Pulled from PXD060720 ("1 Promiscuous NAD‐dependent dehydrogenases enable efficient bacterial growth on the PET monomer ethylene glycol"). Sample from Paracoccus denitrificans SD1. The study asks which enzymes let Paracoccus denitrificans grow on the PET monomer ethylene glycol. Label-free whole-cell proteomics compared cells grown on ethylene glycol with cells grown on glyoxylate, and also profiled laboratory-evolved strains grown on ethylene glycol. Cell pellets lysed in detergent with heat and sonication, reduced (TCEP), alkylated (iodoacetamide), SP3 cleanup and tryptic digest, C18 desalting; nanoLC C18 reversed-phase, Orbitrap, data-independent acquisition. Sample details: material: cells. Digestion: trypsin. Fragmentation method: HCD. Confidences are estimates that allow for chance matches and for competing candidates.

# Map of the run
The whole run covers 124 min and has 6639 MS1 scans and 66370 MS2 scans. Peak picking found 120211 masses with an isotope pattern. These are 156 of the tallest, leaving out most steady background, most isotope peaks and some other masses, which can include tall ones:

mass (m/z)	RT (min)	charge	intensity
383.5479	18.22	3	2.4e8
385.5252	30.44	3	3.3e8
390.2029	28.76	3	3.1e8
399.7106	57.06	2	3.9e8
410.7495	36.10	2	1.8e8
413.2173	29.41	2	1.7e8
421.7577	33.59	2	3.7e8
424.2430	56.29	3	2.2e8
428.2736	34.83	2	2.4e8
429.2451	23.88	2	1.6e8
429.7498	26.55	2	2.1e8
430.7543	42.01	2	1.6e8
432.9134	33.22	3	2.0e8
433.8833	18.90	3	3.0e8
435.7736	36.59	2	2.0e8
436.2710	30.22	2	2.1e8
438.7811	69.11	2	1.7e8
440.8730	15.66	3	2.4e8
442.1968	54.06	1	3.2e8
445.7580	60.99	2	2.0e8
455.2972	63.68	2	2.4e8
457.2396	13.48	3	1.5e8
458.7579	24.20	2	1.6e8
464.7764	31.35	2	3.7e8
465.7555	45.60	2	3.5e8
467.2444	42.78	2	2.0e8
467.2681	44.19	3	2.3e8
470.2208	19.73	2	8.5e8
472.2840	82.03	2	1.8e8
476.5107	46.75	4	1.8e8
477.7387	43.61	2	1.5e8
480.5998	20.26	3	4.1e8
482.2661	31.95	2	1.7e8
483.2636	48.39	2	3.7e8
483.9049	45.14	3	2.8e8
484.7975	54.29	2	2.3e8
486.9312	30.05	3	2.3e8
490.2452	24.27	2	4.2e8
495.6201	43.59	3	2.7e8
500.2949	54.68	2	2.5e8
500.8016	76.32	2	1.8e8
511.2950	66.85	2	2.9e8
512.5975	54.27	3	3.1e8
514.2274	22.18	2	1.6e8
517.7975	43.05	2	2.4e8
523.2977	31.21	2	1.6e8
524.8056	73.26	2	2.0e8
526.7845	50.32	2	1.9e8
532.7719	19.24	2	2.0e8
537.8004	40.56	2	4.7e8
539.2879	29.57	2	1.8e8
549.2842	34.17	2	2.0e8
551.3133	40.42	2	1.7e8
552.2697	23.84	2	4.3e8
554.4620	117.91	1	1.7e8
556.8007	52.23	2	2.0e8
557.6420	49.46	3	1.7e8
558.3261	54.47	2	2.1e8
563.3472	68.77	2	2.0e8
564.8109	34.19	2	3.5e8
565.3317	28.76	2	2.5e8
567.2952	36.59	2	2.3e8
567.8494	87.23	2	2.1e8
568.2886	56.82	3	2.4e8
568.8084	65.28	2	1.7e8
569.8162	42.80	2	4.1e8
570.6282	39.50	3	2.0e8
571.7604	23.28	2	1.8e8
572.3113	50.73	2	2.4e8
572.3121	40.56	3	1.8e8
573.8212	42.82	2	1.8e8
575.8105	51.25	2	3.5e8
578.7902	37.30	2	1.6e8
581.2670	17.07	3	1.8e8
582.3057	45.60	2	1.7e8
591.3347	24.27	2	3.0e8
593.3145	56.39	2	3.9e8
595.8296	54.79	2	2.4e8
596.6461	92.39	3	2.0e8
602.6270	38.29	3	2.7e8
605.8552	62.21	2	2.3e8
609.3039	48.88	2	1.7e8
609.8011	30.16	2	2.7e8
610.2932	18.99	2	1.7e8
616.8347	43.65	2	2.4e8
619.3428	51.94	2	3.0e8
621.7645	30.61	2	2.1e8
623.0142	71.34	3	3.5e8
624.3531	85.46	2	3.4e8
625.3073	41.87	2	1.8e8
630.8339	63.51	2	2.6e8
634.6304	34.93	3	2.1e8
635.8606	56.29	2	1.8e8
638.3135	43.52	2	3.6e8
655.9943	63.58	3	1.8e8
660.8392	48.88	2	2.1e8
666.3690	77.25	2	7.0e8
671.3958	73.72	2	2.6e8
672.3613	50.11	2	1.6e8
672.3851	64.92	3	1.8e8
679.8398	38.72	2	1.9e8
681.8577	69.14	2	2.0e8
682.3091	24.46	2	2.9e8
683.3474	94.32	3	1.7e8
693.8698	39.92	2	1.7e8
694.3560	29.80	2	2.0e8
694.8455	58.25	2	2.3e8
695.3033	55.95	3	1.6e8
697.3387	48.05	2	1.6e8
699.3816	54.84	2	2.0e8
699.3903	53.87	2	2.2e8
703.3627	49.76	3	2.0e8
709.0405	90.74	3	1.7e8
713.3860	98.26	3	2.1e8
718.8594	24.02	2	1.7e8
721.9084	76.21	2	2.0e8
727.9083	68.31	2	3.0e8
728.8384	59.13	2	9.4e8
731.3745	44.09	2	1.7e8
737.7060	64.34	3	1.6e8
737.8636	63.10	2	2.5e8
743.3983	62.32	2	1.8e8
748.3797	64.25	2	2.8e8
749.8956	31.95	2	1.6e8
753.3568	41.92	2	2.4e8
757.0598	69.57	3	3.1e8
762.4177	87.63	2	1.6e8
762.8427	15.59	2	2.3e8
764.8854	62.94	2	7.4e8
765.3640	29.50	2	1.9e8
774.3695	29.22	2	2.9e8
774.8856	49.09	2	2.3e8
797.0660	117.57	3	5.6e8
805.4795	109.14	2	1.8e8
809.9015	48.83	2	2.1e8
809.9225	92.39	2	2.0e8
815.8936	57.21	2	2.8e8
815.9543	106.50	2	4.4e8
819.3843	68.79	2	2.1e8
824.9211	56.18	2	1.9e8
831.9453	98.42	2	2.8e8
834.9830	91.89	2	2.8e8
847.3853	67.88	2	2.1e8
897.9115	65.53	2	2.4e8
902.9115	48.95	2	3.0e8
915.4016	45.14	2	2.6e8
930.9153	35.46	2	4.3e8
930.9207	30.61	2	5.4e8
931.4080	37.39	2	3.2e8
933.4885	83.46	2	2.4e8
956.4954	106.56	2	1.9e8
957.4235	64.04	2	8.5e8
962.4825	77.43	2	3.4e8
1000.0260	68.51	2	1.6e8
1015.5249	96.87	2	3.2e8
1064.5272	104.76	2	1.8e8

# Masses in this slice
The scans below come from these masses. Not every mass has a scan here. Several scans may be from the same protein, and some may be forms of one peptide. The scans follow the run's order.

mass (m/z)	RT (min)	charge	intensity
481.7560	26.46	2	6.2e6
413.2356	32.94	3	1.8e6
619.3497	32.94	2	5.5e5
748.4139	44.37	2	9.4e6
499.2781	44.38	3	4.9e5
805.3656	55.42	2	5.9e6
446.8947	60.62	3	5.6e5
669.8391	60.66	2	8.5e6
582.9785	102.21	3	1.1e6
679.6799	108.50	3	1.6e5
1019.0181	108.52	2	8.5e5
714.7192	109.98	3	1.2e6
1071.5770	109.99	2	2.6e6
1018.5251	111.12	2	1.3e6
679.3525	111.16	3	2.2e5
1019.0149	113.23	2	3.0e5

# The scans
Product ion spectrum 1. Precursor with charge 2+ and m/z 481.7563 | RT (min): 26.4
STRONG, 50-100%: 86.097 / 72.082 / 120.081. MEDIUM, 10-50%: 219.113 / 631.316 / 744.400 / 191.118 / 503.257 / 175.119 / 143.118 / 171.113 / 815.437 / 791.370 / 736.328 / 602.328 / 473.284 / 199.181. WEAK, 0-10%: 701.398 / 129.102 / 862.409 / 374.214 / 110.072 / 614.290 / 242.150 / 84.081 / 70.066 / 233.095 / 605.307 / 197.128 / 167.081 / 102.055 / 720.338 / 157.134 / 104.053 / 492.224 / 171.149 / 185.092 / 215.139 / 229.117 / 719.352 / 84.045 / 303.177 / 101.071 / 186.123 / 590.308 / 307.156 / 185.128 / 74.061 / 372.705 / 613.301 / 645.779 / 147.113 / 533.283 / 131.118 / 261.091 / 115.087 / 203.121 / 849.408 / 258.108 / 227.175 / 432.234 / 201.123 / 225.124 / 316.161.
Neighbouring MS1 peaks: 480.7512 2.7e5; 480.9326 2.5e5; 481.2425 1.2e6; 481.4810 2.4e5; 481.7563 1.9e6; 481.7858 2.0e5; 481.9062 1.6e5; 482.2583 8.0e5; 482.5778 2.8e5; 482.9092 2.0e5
Peak assignments:
ion	m/z
y1+	175.12
y2+	303.18
y3+	374.21
y4+	503.26
y5+	631.32
y5++	316.16
y6+	744.40
y6++	372.71
y7+	815.44
b2+	219.11
y5-H2O+	613.30
y5-NH3+	614.29
y5-H2O++	307.16
a2+	191.12
internal-AI-CO	157.13
internal-AI	185.13
internal-IQ	242.15
internal-QE	258.11
Imm-E-H2O	84.05
Imm-L/I	86.10
Imm-Q	101.07
Imm-E	102.06
Imm-F	120.08
First choice: FAIQEAQR
Match confidence: 99%
Alternatives: n/a
Source protein: Deoxyguanosinetriphosphate triphosphohydrolase-like protein (Pden_0927, A1B0J4)

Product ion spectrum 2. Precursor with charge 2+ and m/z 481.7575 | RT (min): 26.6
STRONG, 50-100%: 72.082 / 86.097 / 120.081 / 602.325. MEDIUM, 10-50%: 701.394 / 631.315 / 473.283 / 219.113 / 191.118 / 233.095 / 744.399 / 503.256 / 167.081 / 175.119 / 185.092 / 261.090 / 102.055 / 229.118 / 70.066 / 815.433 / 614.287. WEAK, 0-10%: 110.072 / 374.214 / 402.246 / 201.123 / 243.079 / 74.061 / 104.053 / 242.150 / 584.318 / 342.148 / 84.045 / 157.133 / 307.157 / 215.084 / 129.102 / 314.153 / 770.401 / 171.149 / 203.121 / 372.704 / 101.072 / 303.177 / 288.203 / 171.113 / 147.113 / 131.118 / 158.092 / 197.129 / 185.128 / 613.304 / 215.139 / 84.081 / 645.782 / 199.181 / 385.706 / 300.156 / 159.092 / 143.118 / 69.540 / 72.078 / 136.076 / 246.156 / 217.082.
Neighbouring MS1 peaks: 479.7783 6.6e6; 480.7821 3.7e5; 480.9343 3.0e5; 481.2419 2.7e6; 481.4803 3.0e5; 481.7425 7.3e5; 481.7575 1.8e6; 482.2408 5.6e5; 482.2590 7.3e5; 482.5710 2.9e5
Same precursor as scan 1 and at about the same time. The peaks in common include scan 1's y1+, y2+, y3+, y4+, y5+, y6+, y6++ and y7+.
Peak assignments:
ion	m/z
y1+	175.12
y2+	303.18
y3+	374.21
y4+	503.26
y5+	631.32
y6+	744.40
y6++	372.70
y7+	815.43
b2+	219.11
y1-NH3+	158.09
y5-H2O+	613.30
y5-NH3+	614.29
y5-H2O++	307.16
a2+	191.12
internal-AI-CO	157.13
internal-AI	185.13
internal-IQ	242.15
Imm-E-H2O	84.05
Imm-L/I	86.10
Imm-Q	101.07
Imm-E	102.06
Imm-F	120.08
First choice: FAIQEAQR
Match confidence: 99%
Alternatives: n/a
Source protein: Deoxyguanosinetriphosphate triphosphohydrolase-like protein (Pden_0927, A1B0J4)

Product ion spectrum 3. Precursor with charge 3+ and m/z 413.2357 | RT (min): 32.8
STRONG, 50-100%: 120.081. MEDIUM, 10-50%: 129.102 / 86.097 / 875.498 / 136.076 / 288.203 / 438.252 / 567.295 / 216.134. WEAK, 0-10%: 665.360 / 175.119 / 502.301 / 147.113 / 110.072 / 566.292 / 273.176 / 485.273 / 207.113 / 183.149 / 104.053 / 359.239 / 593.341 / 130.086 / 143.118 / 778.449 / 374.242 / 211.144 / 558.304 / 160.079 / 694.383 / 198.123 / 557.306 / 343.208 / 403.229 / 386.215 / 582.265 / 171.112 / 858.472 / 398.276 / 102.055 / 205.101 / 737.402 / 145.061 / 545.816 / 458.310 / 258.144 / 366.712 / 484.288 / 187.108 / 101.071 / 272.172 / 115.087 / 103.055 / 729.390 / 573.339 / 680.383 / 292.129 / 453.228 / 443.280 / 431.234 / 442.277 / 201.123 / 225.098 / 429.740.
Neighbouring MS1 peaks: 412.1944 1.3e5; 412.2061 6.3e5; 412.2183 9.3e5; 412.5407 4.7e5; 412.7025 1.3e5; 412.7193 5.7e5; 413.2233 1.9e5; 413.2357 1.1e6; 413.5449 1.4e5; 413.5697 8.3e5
Peak assignments:
ion	m/z
y1+	147.11
y3+	374.24
y4+	502.30
y5+	665.36
y6+	778.45
y7+	875.50
y7++	438.25
y9++	545.82
b5+	573.34
y1-H2O+	129.10
y1-NH3+	130.09
y4-H2O+	484.29
y4-NH3+	485.27
y7-NH3+	858.47
y7-NH3++	429.74
a2+	207.11
internal-PL-CO	183.15
internal-SK-H2O	198.12
internal-PL	211.14
internal-SK	216.13
internal-YQ	292.13
internal-PLYQNL	729.39
Imm-L/I	86.10
Imm-Q	101.07
Imm-F	120.08
Imm-Y	136.08
First choice: FSKPLYQNLK
Match confidence: 99%
Alternatives: n/a
Source protein: Deoxyguanosinetriphosphate triphosphohydrolase-like protein (Pden_0927, A1B0J4)

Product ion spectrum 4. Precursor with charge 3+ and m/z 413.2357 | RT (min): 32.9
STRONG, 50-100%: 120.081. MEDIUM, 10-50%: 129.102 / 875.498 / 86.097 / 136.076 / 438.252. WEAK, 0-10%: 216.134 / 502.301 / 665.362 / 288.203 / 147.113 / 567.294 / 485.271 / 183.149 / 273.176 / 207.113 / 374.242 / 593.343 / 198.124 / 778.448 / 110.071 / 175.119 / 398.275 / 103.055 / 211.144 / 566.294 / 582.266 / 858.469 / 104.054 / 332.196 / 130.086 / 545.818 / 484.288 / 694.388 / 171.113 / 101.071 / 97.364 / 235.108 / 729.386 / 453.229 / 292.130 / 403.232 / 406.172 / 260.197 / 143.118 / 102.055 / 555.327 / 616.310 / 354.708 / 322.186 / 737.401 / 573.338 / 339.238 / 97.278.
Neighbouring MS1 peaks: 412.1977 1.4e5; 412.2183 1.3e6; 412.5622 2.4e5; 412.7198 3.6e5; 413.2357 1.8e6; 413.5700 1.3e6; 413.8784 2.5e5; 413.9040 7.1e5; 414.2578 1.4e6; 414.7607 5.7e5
The same precursor as scan 3 and at about the same time. The peaks in common include that scan's y1+, y3+, y4+, y5+, y6+, y7+, y7++ and y9++.
Peak assignments:
ion	m/z
y1+	147.11
y2+	260.20
y3+	374.24
y4+	502.30
y5+	665.36
y6+	778.45
y7+	875.50
y7++	438.25
y9++	545.82
b2+	235.11
b5+	573.34
y1-H2O+	129.10
y1-NH3+	130.09
y4-H2O+	484.29
y4-NH3+	485.27
y7-NH3+	858.47
b5-H2O+	555.33
a2+	207.11
internal-PL-CO	183.15
internal-SK-H2O	198.12
internal-PL	211.14
internal-SK	216.13
internal-YQ	292.13
internal-KPL	339.24
internal-YQN	406.17
internal-PLYQN	616.31
Imm-L/I	86.10
Imm-Q	101.07
Imm-F	120.08
Imm-Y	136.08
First choice: FSKPLYQNLK
Match confidence: 99%
Alternatives: n/a
Source protein: Deoxyguanosinetriphosphate triphosphohydrolase-like protein (Pden_0927, A1B0J4)

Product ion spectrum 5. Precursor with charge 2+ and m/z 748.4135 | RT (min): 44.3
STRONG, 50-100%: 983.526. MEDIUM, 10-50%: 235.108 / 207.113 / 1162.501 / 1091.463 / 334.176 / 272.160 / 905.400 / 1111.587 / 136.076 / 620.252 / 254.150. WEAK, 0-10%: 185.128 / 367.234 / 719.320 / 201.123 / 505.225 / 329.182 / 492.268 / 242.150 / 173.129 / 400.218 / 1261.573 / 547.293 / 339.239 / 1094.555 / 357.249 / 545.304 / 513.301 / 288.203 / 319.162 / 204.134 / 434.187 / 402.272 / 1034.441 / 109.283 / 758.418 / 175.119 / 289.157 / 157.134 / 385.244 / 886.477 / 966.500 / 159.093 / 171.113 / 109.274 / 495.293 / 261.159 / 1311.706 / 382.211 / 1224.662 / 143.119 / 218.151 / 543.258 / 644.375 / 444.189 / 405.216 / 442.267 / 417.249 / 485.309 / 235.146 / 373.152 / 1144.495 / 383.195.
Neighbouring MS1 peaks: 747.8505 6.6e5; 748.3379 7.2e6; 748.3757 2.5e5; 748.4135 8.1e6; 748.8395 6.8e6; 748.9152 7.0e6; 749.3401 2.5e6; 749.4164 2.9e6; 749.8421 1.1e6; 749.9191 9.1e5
Peak assignments:
ion	m/z
y1+	175.12
y2+	288.20
y3+	417.25
y4+	545.30
y5+	644.38
y6+	758.42
y7+	886.48
y8+	983.53
y8++	492.27
y9+	1111.59
y10+	1224.66
y11+	1311.71
b2+	185.13
b3+	272.16
b4+	385.24
b5+	513.30
y3-NH3+	400.22
y8-NH3+	966.50
y9-NH3+	1094.56
y9-H2O++	547.29
b3-H2O+	254.15
b4-H2O+	367.23
b5-H2O+	495.29
a2+	157.13
a4+	357.25
a5+	485.31
internal-SL-CO	173.13
internal-SL	201.12
internal-LQ	242.15
internal-SLQ	329.18
First choice: LASLQPQNVQEIR
Match confidence: 99%
Alternatives: n/a
Source protein: Deoxyguanosinetriphosphate triphosphohydrolase-like protein (Pden_0927, A1B0J4)
Looks chimeric with: AYVAGEWVDADDGK (2+, m/z 748.34): y2+ 204.13, b2+ 235.11, y3+ 319.16, b3+ 334.18, b4+ 405.22, y4+ 434.19, y5+ 505.23, y6+ 620.25, y7+ 719.32, y8+ 905.40, y9+ 1034.44, y10+ 1091.46, y11+ 1162.50, y12+ 1261.57

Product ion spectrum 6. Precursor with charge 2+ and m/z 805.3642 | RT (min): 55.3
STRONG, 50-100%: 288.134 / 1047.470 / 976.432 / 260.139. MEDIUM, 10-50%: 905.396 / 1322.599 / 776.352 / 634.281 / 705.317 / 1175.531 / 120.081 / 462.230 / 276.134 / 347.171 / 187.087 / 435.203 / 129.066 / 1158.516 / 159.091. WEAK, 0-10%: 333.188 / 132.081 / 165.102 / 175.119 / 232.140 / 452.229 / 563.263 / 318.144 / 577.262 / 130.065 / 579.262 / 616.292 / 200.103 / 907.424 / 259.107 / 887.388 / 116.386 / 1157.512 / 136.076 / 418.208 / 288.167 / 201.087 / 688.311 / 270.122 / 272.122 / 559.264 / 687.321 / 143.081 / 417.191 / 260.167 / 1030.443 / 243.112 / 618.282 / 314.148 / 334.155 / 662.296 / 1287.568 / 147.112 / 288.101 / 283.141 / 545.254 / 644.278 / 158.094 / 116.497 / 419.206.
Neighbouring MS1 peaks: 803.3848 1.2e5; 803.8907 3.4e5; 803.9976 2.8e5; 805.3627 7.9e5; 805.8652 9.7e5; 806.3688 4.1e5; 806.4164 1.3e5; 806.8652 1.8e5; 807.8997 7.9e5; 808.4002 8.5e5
Peak assignments:
ion	m/z
y1+	175.12
y2+	232.14
y3+	333.19
y4+	462.23
y5+	577.26
y6+	634.28
y7+	705.32
y8+	776.35
y9+	905.40
y10+	976.43
y11+	1047.47
y12+	1175.53
y13+	1322.60
b2+	288.13
b3+	435.20
b4+	563.26
y1-NH3+	158.09
y11-NH3+	1030.44
y12-H2O+	1157.51
y12-H2O++	579.26
b2-H2O+	270.12
b3-H2O+	417.19
b4-H2O+	545.25
b5-H2O+	616.29
b6-H2O+	687.32
b6-NH3+	688.31
a2+	260.14
internal-AG	129.07
internal-AA	143.08
internal-QA	200.10
internal-AE	201.09
internal-AAE	272.12
internal-FQ	276.13
internal-WF	334.16
internal-FQA	347.17
internal-FQAA	418.21
Imm-F	120.08
Imm-W	159.09
First choice: TWFQAAEAAGDETGR
Match confidence: 99%
Alternatives: n/a
Source protein: Deoxyguanosinetriphosphate triphosphohydrolase-like protein (Pden_0927, A1B0J4)

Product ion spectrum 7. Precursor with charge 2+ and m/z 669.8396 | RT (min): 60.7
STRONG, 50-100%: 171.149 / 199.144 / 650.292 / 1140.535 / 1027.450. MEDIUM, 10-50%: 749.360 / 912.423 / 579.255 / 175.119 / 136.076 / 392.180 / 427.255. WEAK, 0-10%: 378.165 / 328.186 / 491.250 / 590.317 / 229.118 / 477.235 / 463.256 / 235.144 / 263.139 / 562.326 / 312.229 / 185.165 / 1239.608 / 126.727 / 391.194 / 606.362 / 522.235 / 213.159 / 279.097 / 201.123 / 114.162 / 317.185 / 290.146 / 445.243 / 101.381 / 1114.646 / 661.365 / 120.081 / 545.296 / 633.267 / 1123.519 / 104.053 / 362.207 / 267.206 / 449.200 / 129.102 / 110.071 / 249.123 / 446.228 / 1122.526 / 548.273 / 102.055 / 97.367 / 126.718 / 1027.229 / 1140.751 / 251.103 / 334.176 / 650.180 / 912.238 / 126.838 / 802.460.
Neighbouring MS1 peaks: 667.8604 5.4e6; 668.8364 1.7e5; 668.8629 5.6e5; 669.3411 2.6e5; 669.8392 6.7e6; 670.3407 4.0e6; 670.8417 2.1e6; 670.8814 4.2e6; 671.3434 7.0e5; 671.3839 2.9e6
Peak assignments:
ion	m/z
y1+	175.12
y2+	290.15
y3+	391.19
y4+	522.24
y5+	579.26
y6+	650.29
y7+	749.36
y8+	912.42
y9+	1027.45
y10+	1140.54
y11+	1239.61
b2+	199.14
b3+	312.23
b4+	427.26
b5+	590.32
y6-NH3+	633.27
y10-H2O+	1122.53
a2+	171.15
a5+	562.33
internal-VL-CO	185.17
internal-LD-CO	201.12
internal-VL	213.16
internal-LD	229.12
internal-YV-CO	235.14
internal-DY-CO	251.10
internal-YV	263.14
internal-DY	279.10
internal-VLD	328.19
internal-YVA	334.18
internal-DYV	378.17
internal-LDY	392.18
internal-DYVA	449.20
internal-VLDY	491.25
Imm-M	104.05
Imm-Y	136.08
First choice: VVLDYVAGMTDR
Match confidence: 99%
Alternatives: n/a
Source protein: Deoxyguanosinetriphosphate triphosphohydrolase-like protein (Pden_0927, A1B0J4)

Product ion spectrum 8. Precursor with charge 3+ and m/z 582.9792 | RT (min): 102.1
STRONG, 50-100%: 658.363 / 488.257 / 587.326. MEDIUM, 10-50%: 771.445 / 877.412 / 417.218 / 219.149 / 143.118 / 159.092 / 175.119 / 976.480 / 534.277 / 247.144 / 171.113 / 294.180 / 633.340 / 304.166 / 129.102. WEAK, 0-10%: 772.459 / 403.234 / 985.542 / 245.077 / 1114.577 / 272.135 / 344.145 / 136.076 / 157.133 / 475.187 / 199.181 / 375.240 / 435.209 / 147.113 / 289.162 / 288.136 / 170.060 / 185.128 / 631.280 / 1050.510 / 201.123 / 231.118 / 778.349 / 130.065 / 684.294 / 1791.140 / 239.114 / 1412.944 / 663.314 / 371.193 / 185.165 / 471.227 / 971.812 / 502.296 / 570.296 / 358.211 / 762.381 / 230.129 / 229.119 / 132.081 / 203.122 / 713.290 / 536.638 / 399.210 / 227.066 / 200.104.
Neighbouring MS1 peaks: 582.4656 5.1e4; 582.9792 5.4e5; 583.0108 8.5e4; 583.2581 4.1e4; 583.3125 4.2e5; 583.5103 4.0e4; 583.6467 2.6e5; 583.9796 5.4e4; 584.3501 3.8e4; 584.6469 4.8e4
Peak assignments:
ion	m/z
y1+	175.12
y2+	289.16
y3+	417.22
y4+	488.26
y5+	587.33
y6+	658.36
y7+	771.45
y9+	985.54
y10+	1114.58
b2+	247.14
b3+	304.17
b4+	403.23
b5+	534.28
b6+	633.34
b7+	762.38
b8+	877.41
b9+	976.48
y2-NH3+	272.14
y3-H2O+	399.21
y4-NH3+	471.23
y5-NH3+	570.30
a2+	219.15
a4+	375.24
internal-AV-CO	143.12
internal-IA-CO	157.13
internal-AV	171.11
internal-IA	185.13
internal-AQ	200.10
internal-VE-CO	201.12
internal-VM-CO	203.12
internal-ED-H2O	227.07
internal-VE	229.12
internal-VM	231.12
internal-ED	245.08
internal-GVM	288.14
internal-VED	344.15
internal-FGVM	435.21
internal-MVED	475.19
First choice: VFGVMVEDVIAVAQNR
Match confidence: 99%
Alternatives: n/a
Source protein: Deoxyguanosinetriphosphate triphosphohydrolase-like protein (Pden_0927, A1B0J4)

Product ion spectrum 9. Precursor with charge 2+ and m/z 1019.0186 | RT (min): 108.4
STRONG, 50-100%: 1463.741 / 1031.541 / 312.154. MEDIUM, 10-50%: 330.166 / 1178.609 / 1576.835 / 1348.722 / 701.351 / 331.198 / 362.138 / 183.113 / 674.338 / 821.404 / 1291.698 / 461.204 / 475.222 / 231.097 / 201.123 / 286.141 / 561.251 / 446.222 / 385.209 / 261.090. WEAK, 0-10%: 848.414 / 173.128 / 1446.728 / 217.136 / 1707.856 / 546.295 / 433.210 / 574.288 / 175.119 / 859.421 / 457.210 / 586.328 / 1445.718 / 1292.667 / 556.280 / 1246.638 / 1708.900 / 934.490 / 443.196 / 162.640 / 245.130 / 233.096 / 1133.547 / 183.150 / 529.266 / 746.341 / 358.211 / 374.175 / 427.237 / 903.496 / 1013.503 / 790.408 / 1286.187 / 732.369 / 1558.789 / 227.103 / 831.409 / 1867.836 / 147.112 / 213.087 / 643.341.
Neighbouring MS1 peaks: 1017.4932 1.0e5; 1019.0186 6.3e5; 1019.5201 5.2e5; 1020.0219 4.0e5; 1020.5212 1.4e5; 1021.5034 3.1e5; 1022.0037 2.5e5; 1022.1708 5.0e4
Peak assignments:
ion	m/z
y1+	147.11
y3+	331.20
y4+	446.22
y5+	561.25
y6+	674.34
y7+	821.40
y8+	934.49
y9+	1031.54
y10+	1178.61
y11+	1291.70
y12+	1348.72
y13+	1463.74
y13++	732.37
y14+	1576.84
y15+	1707.86
b2+	201.12
b3+	330.17
b4+	461.20
b5+	574.29
b7+	746.34
b8+	859.42
y13-H2O+	1445.72
y13-NH3+	1446.73
y14-H2O+	1558.79
b2-H2O+	183.11
b3-H2O+	312.15
b4-H2O+	443.20
b5-H2O+	556.28
a2+	173.13
a4+	433.21
a5+	546.30
internal-DP	213.09
internal-ML-CO	217.14
internal-TE	231.10
internal-EM-CO	233.10
internal-ML	245.13
internal-EM	261.09
internal-LN[Deamidated]G	286.14
internal-LFP	358.21
internal-TEM	362.14
internal-EML	374.18
internal-TEML	475.22
internal-PLFLDD	701.35
First choice: VTEMLN[Deamidated]GLFPLFLDDPSK
Match confidence: 99%
Alternatives: n/a
Source protein: Deoxyguanosinetriphosphate triphosphohydrolase-like protein (Pden_0927, A1B0J4)

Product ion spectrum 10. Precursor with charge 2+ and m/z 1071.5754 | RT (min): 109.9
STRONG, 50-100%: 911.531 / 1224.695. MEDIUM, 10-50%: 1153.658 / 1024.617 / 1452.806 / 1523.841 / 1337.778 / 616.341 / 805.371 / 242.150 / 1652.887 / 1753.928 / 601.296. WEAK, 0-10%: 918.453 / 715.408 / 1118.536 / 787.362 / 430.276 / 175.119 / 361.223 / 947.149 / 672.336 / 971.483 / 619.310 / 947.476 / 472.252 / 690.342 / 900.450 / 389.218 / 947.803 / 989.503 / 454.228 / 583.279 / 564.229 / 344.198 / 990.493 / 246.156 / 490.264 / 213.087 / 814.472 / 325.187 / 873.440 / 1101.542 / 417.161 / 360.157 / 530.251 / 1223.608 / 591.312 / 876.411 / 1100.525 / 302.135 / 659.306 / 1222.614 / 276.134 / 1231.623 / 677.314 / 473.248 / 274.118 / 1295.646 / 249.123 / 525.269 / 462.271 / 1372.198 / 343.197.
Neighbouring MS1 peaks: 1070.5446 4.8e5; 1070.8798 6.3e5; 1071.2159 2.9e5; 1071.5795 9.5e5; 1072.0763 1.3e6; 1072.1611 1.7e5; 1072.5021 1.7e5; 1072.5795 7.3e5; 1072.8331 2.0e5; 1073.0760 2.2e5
Peak assignments:
ion	m/z
y1+	175.12
y2+	246.16
y4+	430.28
y6+	616.34
y7+	715.41
y8+	814.47
y9+	911.53
y10+	1024.62
y11+	1153.66
y12+	1224.70
y13+	1337.78
y14+	1452.81
y15+	1523.84
y16+	1652.89
y17+	1753.93
b3+	242.15
b4+	389.22
b5+	490.26
b6+	619.31
b7+	690.34
b8+	805.37
b9+	918.45
b10+	989.50
b11+	1118.54
b12+	1231.62
b5-H2O+	472.25
b6-H2O+	601.30
b7-H2O+	672.34
b8-H2O+	787.36
b9-H2O+	900.45
b10-H2O+	971.48
b11-H2O+	1100.53
a4+	361.22
a5+	462.27
a6+	591.31
internal-FT	249.12
internal-TEA	302.14
internal-TEAD	417.16
First choice: AGLFTEADLAELPVVGEALAR
Match confidence: 99%
Alternatives: n/a
Source protein: Deoxyguanosinetriphosphate triphosphohydrolase-like protein (Pden_0927, A1B0J4)

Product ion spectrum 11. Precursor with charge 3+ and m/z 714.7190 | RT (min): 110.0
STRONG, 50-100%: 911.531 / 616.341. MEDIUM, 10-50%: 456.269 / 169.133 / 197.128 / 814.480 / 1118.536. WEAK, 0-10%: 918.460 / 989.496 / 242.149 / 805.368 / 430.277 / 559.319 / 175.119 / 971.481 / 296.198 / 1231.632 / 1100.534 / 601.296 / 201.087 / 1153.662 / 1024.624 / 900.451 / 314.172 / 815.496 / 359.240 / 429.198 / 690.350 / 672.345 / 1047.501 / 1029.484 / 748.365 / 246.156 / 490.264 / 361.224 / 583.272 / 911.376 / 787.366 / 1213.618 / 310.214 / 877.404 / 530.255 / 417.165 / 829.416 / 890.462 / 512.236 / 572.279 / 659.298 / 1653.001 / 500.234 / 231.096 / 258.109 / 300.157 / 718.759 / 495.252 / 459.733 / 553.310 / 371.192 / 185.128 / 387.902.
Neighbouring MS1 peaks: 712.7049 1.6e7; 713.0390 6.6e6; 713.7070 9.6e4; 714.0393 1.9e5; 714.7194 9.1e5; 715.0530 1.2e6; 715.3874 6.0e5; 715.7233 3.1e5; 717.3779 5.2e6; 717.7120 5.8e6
The same neutral mass as scan 10, at another charge and at about the same time. Recurring here: that scan's y1+, y2+, y4+, y6+, y8+, y9+, y10+ and y11+.
Peak assignments:
ion	m/z
y1+	175.12
y2+	246.16
y3+	359.24
y4+	430.28
y5+	559.32
y6+	616.34
y8+	814.48
y9+	911.53
y9++	456.27
y10+	1024.62
y11+	1153.66
b3+	242.15
b5+	490.26
b7+	690.35
b8+	805.37
b9+	918.46
b10+	989.50
b11+	1118.54
b12+	1231.63
y6-NH3++	300.16
b6-H2O+	601.30
b8-H2O+	787.37
b9-H2O+	900.45
b10-H2O+	971.48
b11-H2O+	1100.53
b12-H2O+	1213.62
a9+	890.46
internal-PV-CO	169.13
internal-LA	185.13
internal-PV	197.13
internal-EA	201.09
internal-TE	231.10
internal-GEA	258.11
internal-PVV	296.20
internal-LPV	310.21
internal-LAE	314.17
internal-ADLA	371.19
internal-EADL	429.20
First choice: AGLFTEADLAELPVVGEALAR
Match confidence: 99%
Alternatives: n/a
Source protein: Deoxyguanosinetriphosphate triphosphohydrolase-like protein (Pden_0927, A1B0J4)

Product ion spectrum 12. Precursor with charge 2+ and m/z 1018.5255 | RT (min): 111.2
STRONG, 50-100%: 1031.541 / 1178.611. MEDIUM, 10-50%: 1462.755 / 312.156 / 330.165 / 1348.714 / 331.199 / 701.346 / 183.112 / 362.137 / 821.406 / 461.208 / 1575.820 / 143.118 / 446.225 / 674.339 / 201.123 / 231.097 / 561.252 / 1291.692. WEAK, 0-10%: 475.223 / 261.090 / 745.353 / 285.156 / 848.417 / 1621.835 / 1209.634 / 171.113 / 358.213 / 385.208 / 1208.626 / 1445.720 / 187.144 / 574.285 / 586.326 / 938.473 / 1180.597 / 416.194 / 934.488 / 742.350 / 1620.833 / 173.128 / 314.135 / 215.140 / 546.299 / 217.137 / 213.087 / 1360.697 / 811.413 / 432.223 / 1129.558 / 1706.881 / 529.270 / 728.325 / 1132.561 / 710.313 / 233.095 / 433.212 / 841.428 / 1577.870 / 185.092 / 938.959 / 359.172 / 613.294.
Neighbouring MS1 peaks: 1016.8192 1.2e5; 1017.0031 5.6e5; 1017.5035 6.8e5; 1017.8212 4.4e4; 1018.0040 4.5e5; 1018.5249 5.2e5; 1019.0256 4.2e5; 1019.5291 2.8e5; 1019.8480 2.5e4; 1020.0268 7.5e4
Compared with scan 9, the neutral mass is about 0.99 Da lighter. Recurring here: that scan's y5+, y6+, y7+, y8+, y9+, y10+, y11+ and y12+. Moved by the same mass: that scan's b7+ to 745.35, y13+ to 1462.76, y15+ to 1706.88.
Peak assignments:
ion	m/z
y3+	331.20
y4+	446.23
y5+	561.25
y6+	674.34
y7+	821.41
y8+	934.49
y9+	1031.54
y10+	1178.61
y11+	1291.69
y12+	1348.71
y13+	1462.76
y15+	1706.88
b2+	201.12
b3+	330.17
b4+	461.21
b5+	574.29
b7+	745.35
y13-NH3+	1445.72
b2-H2O+	183.11
b3-H2O+	312.16
b7-NH3+	728.33
a2+	173.13
a4+	433.21
a5+	546.30
internal-GL-CO	143.12
internal-GL	171.11
internal-PS	185.09
internal-DP	213.09
internal-TE	231.10
internal-EM-CO	233.10
internal-EM	261.09
internal-LNG	285.16
internal-LFP	358.21
internal-MLN	359.17
internal-TEM	362.14
internal-MLNG	416.19
internal-NGLF	432.22
internal-TEML	475.22
internal-PLFLD	586.33
internal-PLFLDD	701.35
First choice: VTEMLNGLFPLFLDDPSK
Match confidence: 99%
Alternatives: n/a
Source protein: Deoxyguanosinetriphosphate triphosphohydrolase-like protein (Pden_0927, A1B0J4)

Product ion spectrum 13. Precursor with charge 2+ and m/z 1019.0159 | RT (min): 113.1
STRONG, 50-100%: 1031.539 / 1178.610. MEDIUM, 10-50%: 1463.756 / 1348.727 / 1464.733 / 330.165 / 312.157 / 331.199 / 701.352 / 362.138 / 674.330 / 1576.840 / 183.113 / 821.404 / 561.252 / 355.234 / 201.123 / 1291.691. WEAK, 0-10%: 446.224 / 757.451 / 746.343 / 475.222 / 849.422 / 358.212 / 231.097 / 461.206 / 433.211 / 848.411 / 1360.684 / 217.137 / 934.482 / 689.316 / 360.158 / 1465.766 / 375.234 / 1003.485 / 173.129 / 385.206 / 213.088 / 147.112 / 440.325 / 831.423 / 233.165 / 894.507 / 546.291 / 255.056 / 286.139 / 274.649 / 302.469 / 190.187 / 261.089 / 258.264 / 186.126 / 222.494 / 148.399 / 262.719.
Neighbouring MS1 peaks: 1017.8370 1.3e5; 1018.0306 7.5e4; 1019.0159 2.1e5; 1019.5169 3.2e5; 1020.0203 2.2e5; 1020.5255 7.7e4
Same precursor as scan 9, but 5 min later. Shared peaks include scan 9's y7+, y8+, y9+, y10+, y11+, y12+, y13+ and y14+.
Peak assignments:
ion	m/z
y1+	147.11
y3+	331.20
y4+	446.22
y5+	561.25
y6+	674.33
y7+	821.40
y8+	934.48
y9+	1031.54
y10+	1178.61
y11+	1291.69
y12+	1348.73
y13+	1463.76
y14+	1576.84
b2+	201.12
b3+	330.17
b4+	461.21
b6+	689.32
b7+	746.34
b2-H2O+	183.11
b3-H2O+	312.16
a2+	173.13
a4+	433.21
internal-DP	213.09
internal-TE	231.10
internal-EM	261.09
internal-LN[Deamidated]G	286.14
internal-LFP	358.21
internal-MLN[Deamidated]	360.16
internal-TEM	362.14
internal-TEML	475.22
internal-PLFLDD	701.35
First choice: VTEMLN[Deamidated]GLFPLFLDDPSK
Match confidence: 99%
Alternatives: n/a
Source protein: Deoxyguanosinetriphosphate triphosphohydrolase-like protein (Pden_0927, A1B0J4)

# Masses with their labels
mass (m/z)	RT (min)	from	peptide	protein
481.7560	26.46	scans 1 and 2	FAIQEAQR	Pden_0927
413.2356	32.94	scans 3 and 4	FSKPLYQNLK	Pden_0927
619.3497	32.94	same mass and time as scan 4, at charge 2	FSKPLYQNLK	Pden_0927
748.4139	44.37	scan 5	LASLQPQNVQEIR	Pden_0927
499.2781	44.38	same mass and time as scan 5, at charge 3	LASLQPQNVQEIR	Pden_0927
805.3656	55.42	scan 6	TWFQAAEAAGDETGR	Pden_0927
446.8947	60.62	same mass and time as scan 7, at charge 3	VVLDYVAGMTDR	Pden_0927
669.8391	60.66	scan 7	VVLDYVAGMTDR	Pden_0927
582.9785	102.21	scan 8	VFGVMVEDVIAVAQNR	Pden_0927
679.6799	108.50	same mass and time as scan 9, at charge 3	VTEMLN[Deamidated]GLFPLFLDDPSK	Pden_0927
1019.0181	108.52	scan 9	VTEMLN[Deamidated]GLFPLFLDDPSK	Pden_0927
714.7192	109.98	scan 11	AGLFTEADLAELPVVGEALAR	Pden_0927
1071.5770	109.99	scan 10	AGLFTEADLAELPVVGEALAR	Pden_0927
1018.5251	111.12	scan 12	VTEMLNGLFPLFLDDPSK	Pden_0927
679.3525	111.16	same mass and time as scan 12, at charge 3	VTEMLNGLFPLFLDDPSK	Pden_0927
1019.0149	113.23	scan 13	VTEMLN[Deamidated]GLFPLFLDDPSK	Pden_0927

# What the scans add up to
- Scans 1, 2, 3, 4, 5, 6, 7, 8, 9, 10, 11, 12 and 13: 8 peptides of Deoxyguanosinetriphosphate triphosphohydrolase-like protein (Pden_0927, A1B0J4). These scans cover residues 208-228, 249-277, 286-295, 318-335, 339-353 and 356-375 of its 378 residues.